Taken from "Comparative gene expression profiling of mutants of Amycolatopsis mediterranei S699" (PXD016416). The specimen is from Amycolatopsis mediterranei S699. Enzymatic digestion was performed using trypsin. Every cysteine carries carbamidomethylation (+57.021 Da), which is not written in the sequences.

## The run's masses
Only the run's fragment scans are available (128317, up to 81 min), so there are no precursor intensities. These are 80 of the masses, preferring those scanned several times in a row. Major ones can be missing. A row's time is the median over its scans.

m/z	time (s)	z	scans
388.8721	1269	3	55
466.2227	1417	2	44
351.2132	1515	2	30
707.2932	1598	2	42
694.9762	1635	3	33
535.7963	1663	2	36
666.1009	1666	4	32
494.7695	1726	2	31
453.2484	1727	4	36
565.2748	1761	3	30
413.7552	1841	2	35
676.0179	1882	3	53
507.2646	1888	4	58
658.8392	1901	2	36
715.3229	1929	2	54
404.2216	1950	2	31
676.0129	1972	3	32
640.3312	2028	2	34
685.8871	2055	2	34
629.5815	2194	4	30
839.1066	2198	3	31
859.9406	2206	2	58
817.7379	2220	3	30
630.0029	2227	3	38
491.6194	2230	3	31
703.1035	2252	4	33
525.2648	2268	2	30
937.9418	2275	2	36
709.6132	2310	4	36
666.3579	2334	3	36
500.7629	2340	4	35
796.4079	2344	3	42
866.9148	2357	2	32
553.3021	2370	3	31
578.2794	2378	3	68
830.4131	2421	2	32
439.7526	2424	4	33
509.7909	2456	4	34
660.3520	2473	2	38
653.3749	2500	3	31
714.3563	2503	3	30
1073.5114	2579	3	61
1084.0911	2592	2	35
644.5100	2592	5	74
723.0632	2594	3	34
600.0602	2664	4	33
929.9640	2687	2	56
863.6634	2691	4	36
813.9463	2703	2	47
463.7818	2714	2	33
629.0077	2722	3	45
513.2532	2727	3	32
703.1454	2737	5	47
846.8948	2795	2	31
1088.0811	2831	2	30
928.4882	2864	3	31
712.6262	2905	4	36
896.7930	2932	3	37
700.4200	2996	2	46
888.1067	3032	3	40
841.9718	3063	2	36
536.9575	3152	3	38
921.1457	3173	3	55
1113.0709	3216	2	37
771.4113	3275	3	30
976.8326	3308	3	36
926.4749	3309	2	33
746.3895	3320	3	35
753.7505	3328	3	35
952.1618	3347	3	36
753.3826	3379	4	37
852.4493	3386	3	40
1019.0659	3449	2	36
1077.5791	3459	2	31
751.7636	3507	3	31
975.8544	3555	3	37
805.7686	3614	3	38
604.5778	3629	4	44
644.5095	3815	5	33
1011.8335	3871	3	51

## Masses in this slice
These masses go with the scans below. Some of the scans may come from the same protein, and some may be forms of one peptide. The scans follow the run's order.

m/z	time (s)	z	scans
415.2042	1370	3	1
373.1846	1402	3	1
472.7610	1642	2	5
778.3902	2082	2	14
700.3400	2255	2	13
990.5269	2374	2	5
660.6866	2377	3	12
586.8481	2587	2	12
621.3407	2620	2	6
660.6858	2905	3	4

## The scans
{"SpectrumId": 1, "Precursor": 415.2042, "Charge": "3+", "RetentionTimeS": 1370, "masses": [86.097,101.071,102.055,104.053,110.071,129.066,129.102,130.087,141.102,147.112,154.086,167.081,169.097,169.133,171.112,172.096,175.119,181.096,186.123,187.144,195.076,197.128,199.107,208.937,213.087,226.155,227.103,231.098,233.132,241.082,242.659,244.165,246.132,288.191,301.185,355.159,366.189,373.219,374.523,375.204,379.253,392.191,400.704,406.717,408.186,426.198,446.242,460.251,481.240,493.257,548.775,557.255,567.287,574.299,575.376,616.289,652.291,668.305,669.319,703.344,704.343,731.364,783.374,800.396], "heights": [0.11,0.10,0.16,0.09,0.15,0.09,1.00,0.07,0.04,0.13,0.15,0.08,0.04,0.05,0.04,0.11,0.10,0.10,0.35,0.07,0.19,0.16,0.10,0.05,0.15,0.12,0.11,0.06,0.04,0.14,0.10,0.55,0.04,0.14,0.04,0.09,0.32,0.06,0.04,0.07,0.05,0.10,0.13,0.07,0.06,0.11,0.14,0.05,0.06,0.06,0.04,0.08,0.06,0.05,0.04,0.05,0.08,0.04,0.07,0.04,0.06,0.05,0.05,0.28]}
Fragment annotation:
147.112 y1
244.165 y2
375.204 y3
446.242 y4
574.299 y5
703.344 y6
800.396 y7
400.704 y7^2
493.257 y9^2
129.102 y1-H2O
130.087 y1-NH3
226.155 y2-H2O
783.374 y7-NH3
392.191 y7-NH3^2
548.775 y10-H2O^2
241.082 b2-H2O
426.198 b4-H2O
652.291 b6-H2O
102.055 a1
231.098 a2
355.159 internal PEQ
101.071 imm(Q)
104.053 imm(M)
Suggested sequence: EEGKPEQAMPK (secure, 99%)
From: Elongation factor Ts (tsf, A0A9R0NTU0)

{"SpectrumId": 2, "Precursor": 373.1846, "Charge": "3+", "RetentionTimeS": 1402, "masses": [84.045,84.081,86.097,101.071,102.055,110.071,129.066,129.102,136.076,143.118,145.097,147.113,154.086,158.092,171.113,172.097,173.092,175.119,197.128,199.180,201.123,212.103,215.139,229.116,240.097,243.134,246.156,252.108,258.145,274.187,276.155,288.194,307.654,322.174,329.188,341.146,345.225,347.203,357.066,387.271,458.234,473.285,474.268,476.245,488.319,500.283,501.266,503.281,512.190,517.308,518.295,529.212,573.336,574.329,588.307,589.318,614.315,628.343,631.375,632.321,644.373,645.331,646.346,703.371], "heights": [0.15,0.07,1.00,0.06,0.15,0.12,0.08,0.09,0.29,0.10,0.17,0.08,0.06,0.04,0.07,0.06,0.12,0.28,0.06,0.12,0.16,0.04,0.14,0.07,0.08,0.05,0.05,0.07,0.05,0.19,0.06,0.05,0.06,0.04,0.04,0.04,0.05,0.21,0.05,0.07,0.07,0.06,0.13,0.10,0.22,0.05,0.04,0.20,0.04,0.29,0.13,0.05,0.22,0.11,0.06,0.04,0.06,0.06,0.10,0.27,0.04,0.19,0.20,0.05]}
Fragment annotation:
175.119 y1
246.156 y2
347.203 y3
476.245 y4
703.371 y6
529.212 b4
158.092 y1-NH3
458.234 y4-H2O
512.190 b4-NH3
84.045 imm(E-H2O)
86.097 imm(L/I)
102.055 imm(E)
110.071 imm(H)
136.076 imm(Y)
Suggested sequence: YNHNLETAR (secure, 99%)
From: Biotin synthase (bioB, A0A9R0U7I4)

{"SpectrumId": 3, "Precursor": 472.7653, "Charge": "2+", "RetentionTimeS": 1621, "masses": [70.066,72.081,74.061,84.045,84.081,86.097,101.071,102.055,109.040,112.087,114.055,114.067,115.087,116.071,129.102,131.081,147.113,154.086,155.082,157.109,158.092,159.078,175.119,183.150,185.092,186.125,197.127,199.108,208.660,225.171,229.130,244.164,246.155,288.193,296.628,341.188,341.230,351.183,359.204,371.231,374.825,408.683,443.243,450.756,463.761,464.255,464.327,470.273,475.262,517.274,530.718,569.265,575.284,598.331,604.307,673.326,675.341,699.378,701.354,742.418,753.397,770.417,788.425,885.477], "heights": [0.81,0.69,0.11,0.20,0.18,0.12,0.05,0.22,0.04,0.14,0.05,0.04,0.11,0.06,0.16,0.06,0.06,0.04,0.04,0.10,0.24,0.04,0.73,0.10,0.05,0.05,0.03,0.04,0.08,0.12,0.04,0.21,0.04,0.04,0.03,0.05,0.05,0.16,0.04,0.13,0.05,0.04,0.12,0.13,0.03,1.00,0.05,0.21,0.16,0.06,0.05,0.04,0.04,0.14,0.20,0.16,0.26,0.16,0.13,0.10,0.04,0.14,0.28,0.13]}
Fragment annotation:
175.119 y1
246.155 y2
475.262 y4
604.307 y5
675.341 y6
788.425 y7
341.230 b3
470.273 b4
598.331 b5
699.378 b6
770.417 b7
157.109 y1-H2O
158.092 y1-NH3
229.130 y2-NH3
341.188 b6-H2O^2
742.418 a7
463.761 precursor-H2O^2
464.255 precursor-NH3^2
74.061 imm(T)
84.045 imm(E-H2O)
86.097 imm(L/I)
101.071 imm(Q)
102.055 imm(E)
112.087 imm(R-NH3)
Suggested sequence: RIAEQTAR (secure, 99%)
From: Elongation factor Ts (tsf, A0A9R0NTU0)

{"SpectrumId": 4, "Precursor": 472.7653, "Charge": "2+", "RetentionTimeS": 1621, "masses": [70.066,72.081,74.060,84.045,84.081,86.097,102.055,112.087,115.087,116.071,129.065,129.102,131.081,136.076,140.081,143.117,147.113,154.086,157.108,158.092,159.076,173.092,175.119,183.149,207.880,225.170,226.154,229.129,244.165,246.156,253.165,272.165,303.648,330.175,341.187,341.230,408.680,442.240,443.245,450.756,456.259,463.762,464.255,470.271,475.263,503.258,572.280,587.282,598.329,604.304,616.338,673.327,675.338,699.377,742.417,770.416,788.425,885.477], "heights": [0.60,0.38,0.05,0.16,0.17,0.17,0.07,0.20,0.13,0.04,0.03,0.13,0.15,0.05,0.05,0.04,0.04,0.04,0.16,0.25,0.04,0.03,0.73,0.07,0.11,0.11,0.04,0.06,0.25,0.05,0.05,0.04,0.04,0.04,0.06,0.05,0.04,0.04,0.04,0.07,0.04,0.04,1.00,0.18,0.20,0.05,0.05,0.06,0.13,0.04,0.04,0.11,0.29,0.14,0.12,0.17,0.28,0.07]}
Same precursor as scan 3 and at about the same time. Shared peaks include scan 3's b6, b7, y1, y2, y4, y5, y6 and y7.
Fragment annotation:
175.119 y1
246.156 y2
475.263 y4
604.304 y5
675.338 y6
788.425 y7
341.230 b3
470.271 b4
598.329 b5
699.377 b6
770.416 b7
157.108 y1-H2O
158.092 y1-NH3
229.129 y2-NH3
330.175 y3-NH3
587.282 y5-NH3
253.165 b2-NH3
341.187 b6-H2O^2
742.417 a7
463.762 precursor-H2O^2
464.255 precursor-NH3^2
173.092 internal TA
74.060 imm(T)
84.045 imm(E-H2O)
86.097 imm(L/I)
102.055 imm(E)
112.087 imm(R-NH3)
Suggested sequence: RIAEQTAR (secure, 99%)
From: Elongation factor Ts (tsf, A0A9R0NTU0)

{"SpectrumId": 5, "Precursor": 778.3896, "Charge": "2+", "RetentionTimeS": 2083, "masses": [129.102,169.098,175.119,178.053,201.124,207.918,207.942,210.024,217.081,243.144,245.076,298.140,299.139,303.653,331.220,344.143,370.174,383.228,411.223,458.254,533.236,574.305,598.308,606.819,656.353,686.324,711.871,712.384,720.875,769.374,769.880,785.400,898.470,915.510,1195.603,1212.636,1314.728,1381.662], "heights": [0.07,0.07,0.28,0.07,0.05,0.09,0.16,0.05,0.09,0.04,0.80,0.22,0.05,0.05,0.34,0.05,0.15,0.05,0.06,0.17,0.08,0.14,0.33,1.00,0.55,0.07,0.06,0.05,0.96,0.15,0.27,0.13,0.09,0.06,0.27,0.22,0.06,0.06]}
Fragment annotation:
175.119 y1
331.220 y2
574.305 y4
458.254 y7^2
1212.636 y10
606.819 y10^2
656.353 y11^2
720.875 y12^2
245.076 b2
344.143 b3
1381.662 b12
686.324 y5-NH3
898.470 y7-NH3
1195.603 y10-NH3
598.308 y10-NH3^2
711.871 y12-H2O^2
217.081 a2
769.880 precursor-NH3^2
169.098 internal PA
298.140 internal PAE
411.223 internal PAEI
Suggested sequence: DEVPAEIVENERR (secure, 99%)
From: Elongation factor Ts (tsf, A0A9R0NTU0)

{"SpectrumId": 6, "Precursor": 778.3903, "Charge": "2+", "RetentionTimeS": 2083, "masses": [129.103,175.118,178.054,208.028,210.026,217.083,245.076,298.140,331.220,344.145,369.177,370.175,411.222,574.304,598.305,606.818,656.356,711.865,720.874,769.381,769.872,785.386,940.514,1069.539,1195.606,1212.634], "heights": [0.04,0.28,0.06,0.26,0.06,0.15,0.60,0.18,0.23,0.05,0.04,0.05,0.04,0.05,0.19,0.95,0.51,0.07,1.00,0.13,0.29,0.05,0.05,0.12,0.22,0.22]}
The same precursor as scan 5 and at about the same time. The peaks in common include scan 5's b3, y1, y2, y4, y10, y10^2, y11^2 and y12^2.
Fragment annotation:
175.118 y1
331.220 y2
574.304 y4
1212.634 y10
606.818 y10^2
656.356 y11^2
720.874 y12^2
245.076 b2
344.145 b3
785.386 y6-NH3
1195.606 y10-NH3
598.305 y10-NH3^2
711.865 y12-H2O^2
217.083 a2
769.381 precursor-H2O^2
769.872 precursor-NH3^2
298.140 internal PAE
411.222 internal PAEI
Suggested sequence: DEVPAEIVENERR (secure, 99%)
From: Elongation factor Ts (tsf, A0A9R0NTU0)

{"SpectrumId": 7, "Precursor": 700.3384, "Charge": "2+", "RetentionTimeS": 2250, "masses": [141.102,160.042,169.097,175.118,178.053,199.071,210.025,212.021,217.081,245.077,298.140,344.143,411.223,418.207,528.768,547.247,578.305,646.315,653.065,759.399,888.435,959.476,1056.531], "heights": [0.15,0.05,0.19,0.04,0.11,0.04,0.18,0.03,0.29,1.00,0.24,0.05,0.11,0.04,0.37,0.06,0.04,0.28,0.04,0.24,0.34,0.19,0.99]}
Against scan 5, this peptide measures about 156.10 Da lighter. Recurring here: scan 5's b2, b3 and y1. Shifted by that mass, divided by the ion's charge: scan 5's y4 to 418.207 (y3 here), y10 to 1056.531 (y9 here), y10^2 to 528.768 (y9^2 here), y11^2 to 578.305 (y10^2 here).
Fragment annotation:
175.118 y1
418.207 y3
547.247 y4
646.315 y5
759.399 y6
888.435 y7
959.476 y8
1056.531 y9
528.768 y9^2
578.305 y10^2
245.077 b2
344.143 b3
217.081 a2
141.102 internal PA-CO
169.097 internal PA
298.140 internal PAE
411.223 internal PAEI
Suggested sequence: DEVPAEIVENER (secure, 99%)
From: Elongation factor Ts (tsf, A0A9R0NTU0)

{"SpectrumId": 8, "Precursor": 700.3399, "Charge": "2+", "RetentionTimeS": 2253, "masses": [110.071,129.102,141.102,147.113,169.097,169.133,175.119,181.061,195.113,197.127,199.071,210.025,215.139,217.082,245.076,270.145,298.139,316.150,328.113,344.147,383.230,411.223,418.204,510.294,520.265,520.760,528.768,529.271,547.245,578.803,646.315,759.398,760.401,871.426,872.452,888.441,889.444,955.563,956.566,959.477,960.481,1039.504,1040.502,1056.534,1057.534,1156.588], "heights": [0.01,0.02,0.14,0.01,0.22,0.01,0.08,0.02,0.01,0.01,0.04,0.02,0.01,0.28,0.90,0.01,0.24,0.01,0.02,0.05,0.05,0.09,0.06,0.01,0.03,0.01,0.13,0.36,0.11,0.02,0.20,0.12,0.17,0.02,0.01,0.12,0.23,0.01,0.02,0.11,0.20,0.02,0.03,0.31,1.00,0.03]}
The same precursor as scan 7 and at about the same time. Shared peaks include scan 7's y3, y4, y5, y6, y7, y8, y9 and y9^2.
Fragment annotation:
175.119 y1
418.204 y3
547.245 y4
646.315 y5
759.398 y6
888.441 y7
959.477 y8
1056.534 y9
528.768 y9^2
245.076 b2
344.147 b3
1039.504 y9-NH3
217.082 a2
316.150 a3
141.102 internal PA-CO
169.097 internal PA
169.133 internal VP-CO
197.127 internal VP
298.139 internal PAE
411.223 internal PAEI
510.294 internal PAEIV
1040.502 y9-NH3 isotope
Suggested sequence: DEVPAEIVENER (secure, 99%)
From: Elongation factor Ts (tsf, A0A9R0NTU0)

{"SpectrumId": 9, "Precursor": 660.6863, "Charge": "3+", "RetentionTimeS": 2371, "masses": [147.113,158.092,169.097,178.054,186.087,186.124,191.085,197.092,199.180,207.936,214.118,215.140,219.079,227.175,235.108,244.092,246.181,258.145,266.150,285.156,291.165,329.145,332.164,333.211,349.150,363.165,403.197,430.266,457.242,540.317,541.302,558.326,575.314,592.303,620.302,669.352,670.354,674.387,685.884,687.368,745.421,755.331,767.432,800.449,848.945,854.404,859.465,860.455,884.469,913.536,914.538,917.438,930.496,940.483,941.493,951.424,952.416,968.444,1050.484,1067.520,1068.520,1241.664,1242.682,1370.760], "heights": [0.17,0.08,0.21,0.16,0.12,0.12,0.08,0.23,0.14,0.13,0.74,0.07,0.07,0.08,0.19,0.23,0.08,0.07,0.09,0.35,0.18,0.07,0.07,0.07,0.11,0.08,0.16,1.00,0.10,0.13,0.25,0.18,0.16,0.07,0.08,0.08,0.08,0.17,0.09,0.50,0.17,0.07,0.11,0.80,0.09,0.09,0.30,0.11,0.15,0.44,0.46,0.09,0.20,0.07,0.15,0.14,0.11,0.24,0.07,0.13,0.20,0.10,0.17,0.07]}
Fragment annotation:
147.113 y1
246.181 y2
333.211 y3
430.266 y4
558.326 y5
687.368 y6
800.449 y7
913.536 y8
1241.664 y11
214.118 b2
285.156 b3
854.404 b7
968.444 b8
1067.520 b9
540.317 y5-H2O
541.302 y5-NH3
669.352 y6-H2O
197.092 b2-NH3
951.424 b8-NH3
1050.484 b9-NH3
186.124 a2
158.092 internal NA-CO
186.087 internal NA
199.180 internal LL-CO
227.175 internal LL
235.108 internal AY
329.145 internal DNV
349.150 internal NAY
457.242 internal KDNV
914.538 y8 isotope
Suggested sequence: VNAYYKDNVLLEQPSVK (secure, 99%)
From: Elongation factor Ts (tsf, A0A9R0NTU0)
Another precursor seems to contribute: GADFANAVNAVSGK/2 at m/z 660.83, with b3 244.092, y3 291.165, y6 575.314, y7 674.387, y8 745.421, y9 859.465, y10 930.496

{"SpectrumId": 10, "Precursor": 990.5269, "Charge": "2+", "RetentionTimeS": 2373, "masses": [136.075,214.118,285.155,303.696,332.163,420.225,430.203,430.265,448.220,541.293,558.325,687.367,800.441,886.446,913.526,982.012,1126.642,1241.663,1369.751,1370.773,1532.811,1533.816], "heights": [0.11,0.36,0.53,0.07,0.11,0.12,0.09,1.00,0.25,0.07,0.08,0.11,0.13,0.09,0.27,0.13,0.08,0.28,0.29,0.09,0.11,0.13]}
The same neutral mass as scan 9, at another charge and at about the same time. Shared peaks include that scan's b2, b3, y4, y5, y6, y7, y8 and y11.
Fragment annotation:
430.265 y4
558.325 y5
687.367 y6
800.441 y7
913.526 y8
1126.642 y10
1241.663 y11
1369.751 y12
1532.811 y13
214.118 b2
285.155 b3
448.220 b4
541.293 y5-NH3
430.203 b4-H2O
420.225 a4
982.012 precursor-NH3^2
136.075 imm(Y)
1533.816 y13 isotope
Suggested sequence: VNAYYKDNVLLEQPSVK (secure, 99%)
From: Elongation factor Ts (tsf, A0A9R0NTU0)

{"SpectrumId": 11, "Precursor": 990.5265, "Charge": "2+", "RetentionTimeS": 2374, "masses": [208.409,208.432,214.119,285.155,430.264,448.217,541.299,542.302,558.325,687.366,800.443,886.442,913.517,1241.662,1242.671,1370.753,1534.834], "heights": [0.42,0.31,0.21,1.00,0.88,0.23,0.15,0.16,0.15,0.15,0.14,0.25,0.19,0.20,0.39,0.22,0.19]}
The same precursor as scan 10 and at about the same time. The peaks in common include scan 10's b2, b3, b4, y4, y5, y6, y7 and y11.
Fragment annotation:
430.264 y4
558.325 y5
687.366 y6
800.443 y7
1241.662 y11
214.119 b2
285.155 b3
448.217 b4
541.299 y5-NH3
Suggested sequence: VNAYYKDNVLLEQPSVK (secure, 99%)
From: Elongation factor Ts (tsf, A0A9R0NTU0)

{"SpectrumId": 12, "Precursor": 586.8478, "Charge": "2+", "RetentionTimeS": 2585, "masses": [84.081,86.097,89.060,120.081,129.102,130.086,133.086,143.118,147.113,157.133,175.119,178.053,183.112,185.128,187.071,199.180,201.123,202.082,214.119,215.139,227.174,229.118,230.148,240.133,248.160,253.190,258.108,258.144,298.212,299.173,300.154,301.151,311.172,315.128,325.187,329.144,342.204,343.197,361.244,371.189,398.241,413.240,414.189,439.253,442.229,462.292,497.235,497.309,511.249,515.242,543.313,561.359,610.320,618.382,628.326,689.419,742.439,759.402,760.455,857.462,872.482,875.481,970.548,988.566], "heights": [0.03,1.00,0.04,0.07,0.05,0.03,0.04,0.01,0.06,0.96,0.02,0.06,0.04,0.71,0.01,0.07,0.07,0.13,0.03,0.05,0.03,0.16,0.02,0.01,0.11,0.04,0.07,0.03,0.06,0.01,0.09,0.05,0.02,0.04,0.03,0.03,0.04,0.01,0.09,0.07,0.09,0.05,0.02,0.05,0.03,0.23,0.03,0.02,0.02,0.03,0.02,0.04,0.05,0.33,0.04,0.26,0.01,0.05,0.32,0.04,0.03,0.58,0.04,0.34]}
Fragment annotation:
147.113 y1
248.160 y2
361.244 y3
462.292 y4
561.359 y5
618.382 y6
689.419 y7
760.455 y8
875.481 y9
988.566 y10
185.128 b2
298.212 b3
413.240 b4
129.102 y1-H2O
130.086 y1-NH3
230.148 y2-H2O
742.439 y8-H2O
970.548 y10-H2O
157.133 a2
183.112 internal VT-H2O
187.071 internal DA
199.180 internal LL-CO
201.123 internal VT
215.139 internal TL
227.174 internal LL
229.118 internal LD
240.133 internal GVT-H2O
258.108 internal DAA
258.144 internal GVT
299.173 internal AAGV
300.154 internal LDA
315.128 internal DAAG
342.204 internal LLD
371.189 internal LDAA
84.081 imm(K-NH3)
86.097 imm(L/I)
Suggested sequence: ALLDAAGVTLTK (secure, 99%)
From: Elongation factor Ts (tsf, A0A9R0NTU0)

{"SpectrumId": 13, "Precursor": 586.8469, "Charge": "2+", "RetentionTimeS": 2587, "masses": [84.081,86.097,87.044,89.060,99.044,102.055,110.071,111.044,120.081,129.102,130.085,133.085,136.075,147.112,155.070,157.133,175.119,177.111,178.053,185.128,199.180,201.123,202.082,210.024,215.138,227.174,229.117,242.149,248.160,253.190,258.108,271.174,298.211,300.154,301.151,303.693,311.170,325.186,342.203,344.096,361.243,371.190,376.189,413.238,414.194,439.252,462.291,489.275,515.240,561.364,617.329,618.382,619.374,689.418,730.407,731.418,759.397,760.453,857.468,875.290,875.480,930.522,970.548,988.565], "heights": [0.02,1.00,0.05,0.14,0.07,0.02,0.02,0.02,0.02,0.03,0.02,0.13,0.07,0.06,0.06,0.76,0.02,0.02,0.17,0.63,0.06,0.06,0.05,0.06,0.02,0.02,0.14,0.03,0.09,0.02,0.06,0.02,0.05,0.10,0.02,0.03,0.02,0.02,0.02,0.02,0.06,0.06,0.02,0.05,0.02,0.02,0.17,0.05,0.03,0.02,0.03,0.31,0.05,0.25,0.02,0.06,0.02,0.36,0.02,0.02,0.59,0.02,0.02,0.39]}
Same precursor as scan 12 and at about the same time. The peaks in common include scan 12's y3, y4, y5, y6, y7, y8, y9 and y10.
Fragment annotation:
147.112 y1
248.160 y2
361.243 y3
462.291 y4
561.364 y5
618.382 y6
689.418 y7
760.453 y8
875.480 y9
988.565 y10
185.128 b2
298.211 b3
413.238 b4
129.102 y1-H2O
130.085 y1-NH3
857.468 y9-H2O
970.548 y10-H2O
157.133 a2
199.180 internal LL-CO
201.123 internal VT
215.138 internal TL
227.174 internal LL
229.117 internal LD
258.108 internal DAA
300.154 internal LDA
342.203 internal LLD
371.190 internal LDAA
84.081 imm(K-NH3)
86.097 imm(L/I)
Suggested sequence: ALLDAAGVTLTK (secure, 99%)
From: Elongation factor Ts (tsf, A0A9R0NTU0)

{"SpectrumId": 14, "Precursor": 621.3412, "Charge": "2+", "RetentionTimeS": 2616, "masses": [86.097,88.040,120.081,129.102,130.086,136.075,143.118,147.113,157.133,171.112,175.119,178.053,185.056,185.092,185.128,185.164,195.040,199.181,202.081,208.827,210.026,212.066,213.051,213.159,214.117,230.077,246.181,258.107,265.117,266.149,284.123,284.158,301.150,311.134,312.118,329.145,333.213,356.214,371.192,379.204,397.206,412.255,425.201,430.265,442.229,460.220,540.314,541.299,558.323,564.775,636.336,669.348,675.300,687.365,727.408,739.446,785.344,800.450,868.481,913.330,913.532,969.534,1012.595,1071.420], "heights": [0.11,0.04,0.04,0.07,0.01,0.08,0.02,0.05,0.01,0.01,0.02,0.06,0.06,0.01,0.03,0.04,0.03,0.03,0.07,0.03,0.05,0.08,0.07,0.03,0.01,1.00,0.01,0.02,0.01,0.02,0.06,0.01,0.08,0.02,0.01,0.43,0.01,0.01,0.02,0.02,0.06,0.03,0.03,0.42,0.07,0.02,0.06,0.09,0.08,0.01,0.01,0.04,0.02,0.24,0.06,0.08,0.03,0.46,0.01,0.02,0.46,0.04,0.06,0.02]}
Against scan 9, this peptide measures about 738.37 Da lighter. Shared peaks include that scan's y1, y2, y3, y4, y5, y6, y7 and y8. Shifted by that mass: scan 9's b8 to 230.077 (b2 here), b9 to 329.145 (b3 here).
Fragment annotation:
147.113 y1
246.181 y2
333.213 y3
430.265 y4
558.323 y5
687.365 y6
800.450 y7
913.532 y8
1012.595 y9
230.077 b2
329.145 b3
442.229 b4
129.102 y1-H2O
130.086 y1-NH3
412.255 y4-H2O
540.314 y5-H2O
541.299 y5-NH3
212.066 b2-H2O
213.051 b2-NH3
311.134 b3-H2O
312.118 b3-NH3
425.201 b4-NH3
88.040 a1
202.081 a2
301.150 a3
185.092 internal PS
185.164 internal VL-CO
213.159 internal VL
214.117 internal NV
258.107 internal EQ
266.149 internal PSV-H2O
284.158 internal PSV
356.214 internal LLE
371.192 internal LEQ
86.097 imm(L/I)
Suggested sequence: DNVLLEQPSVK (secure, 99%)
From: Elongation factor Ts (tsf, A0A9R0NTU0)

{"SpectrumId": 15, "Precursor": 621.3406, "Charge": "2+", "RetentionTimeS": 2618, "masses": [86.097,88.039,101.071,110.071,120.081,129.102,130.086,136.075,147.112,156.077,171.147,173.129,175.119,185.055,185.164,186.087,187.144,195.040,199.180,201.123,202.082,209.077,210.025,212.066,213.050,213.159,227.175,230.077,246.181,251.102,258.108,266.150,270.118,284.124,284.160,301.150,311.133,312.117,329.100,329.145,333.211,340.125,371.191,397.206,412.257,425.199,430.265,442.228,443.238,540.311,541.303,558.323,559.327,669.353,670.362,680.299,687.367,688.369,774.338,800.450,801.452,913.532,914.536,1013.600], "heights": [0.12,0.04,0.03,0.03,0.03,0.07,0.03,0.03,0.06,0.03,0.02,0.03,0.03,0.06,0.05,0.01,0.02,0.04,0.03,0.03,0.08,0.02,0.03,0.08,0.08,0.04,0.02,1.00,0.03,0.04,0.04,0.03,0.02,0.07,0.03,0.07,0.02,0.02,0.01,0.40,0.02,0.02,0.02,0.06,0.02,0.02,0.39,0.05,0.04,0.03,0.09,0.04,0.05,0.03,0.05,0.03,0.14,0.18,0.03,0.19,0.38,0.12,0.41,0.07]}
Same precursor as scan 14 and at about the same time. The peaks in common include scan 14's y1, y2, y3, y4, y5, y6, y7 and y8.
Fragment annotation:
147.112 y1
246.181 y2
333.211 y3
430.265 y4
558.323 y5
687.367 y6
800.450 y7
913.532 y8
230.077 b2
329.145 b3
442.228 b4
129.102 y1-H2O
130.086 y1-NH3
412.257 y4-H2O
540.311 y5-H2O
669.353 y6-H2O
212.066 b2-H2O
213.050 b2-NH3
311.133 b3-H2O
312.117 b3-NH3
425.199 b4-NH3
88.039 a1
202.082 a2
301.150 a3
185.164 internal VL-CO
199.180 internal LL-CO
213.159 internal VL
227.175 internal LL
258.108 internal EQ
266.150 internal PSV-H2O
284.160 internal PSV
371.191 internal LEQ
86.097 imm(L/I)
101.071 imm(Q)
Suggested sequence: DNVLLEQPSVK (secure, 99%)
From: Elongation factor Ts (tsf, A0A9R0NTU0)

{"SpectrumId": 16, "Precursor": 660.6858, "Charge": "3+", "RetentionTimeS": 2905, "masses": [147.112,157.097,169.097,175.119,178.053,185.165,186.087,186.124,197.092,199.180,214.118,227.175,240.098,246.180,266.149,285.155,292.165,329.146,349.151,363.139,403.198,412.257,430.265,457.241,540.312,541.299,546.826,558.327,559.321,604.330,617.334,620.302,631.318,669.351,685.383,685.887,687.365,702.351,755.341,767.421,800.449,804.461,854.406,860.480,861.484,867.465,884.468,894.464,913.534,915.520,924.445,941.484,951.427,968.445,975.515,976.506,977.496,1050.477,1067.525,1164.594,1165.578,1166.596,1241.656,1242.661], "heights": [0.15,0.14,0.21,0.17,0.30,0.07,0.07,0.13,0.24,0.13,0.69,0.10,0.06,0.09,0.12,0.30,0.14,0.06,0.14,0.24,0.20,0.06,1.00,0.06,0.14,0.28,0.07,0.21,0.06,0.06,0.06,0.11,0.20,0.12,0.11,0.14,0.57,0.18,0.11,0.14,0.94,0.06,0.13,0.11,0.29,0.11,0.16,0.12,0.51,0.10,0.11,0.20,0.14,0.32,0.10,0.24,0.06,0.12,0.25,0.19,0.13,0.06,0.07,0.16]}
The same precursor as scan 9, but 9 min later. The peaks in common include that scan's b8, y1, y2, y4, y5, y6, y7 and y8.
Fragment annotation:
147.112 y1
246.180 y2
430.265 y4
558.327 y5
687.365 y6
800.449 y7
913.534 y8
685.383 y12^2
214.118 b2
285.155 b3
854.406 b7
968.445 b8
412.257 y4-H2O
540.312 y5-H2O
541.299 y5-NH3
669.351 y6-H2O
197.092 b2-NH3
951.427 b8-NH3
186.124 a2
186.087 internal NA
199.180 internal LL-CO
227.175 internal LL
292.165 internal YK
329.146 internal DNV
349.151 internal NAY
457.241 internal KDNV
685.887 y12^2 isotope
Suggested sequence: VNAYYKDNVLLEQPSVK (secure, 99%)
From: Elongation factor Ts (tsf, A0A9R0NTU0)

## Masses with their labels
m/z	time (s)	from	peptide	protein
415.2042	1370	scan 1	EEGKPEQAMPK	tsf
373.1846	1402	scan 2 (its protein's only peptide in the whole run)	YNHNLETAR	bioB (rests on one peptide)
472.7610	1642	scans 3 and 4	RIAEQTAR	tsf
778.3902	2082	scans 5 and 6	DEVPAEIVENERR	tsf
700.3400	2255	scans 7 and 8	DEVPAEIVENER	tsf
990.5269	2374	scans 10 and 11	VNAYYKDNVLLEQPSVK	tsf
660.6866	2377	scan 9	VNAYYKDNVLLEQPSVK	tsf
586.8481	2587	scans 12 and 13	ALLDAAGVTLTK	tsf
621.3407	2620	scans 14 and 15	DNVLLEQPSVK	tsf
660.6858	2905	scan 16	VNAYYKDNVLLEQPSVK	tsf

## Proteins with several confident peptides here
- Scans 1, 3, 4, 5, 6, 7, 8, 9, 10, 11, 12, 13, 14, 15 and 16: 7 peptides of Elongation factor Ts (tsf, A0A9R0NTU0). These scans cover residues 191-221, 227-243 and 251-262 of its 271 residues.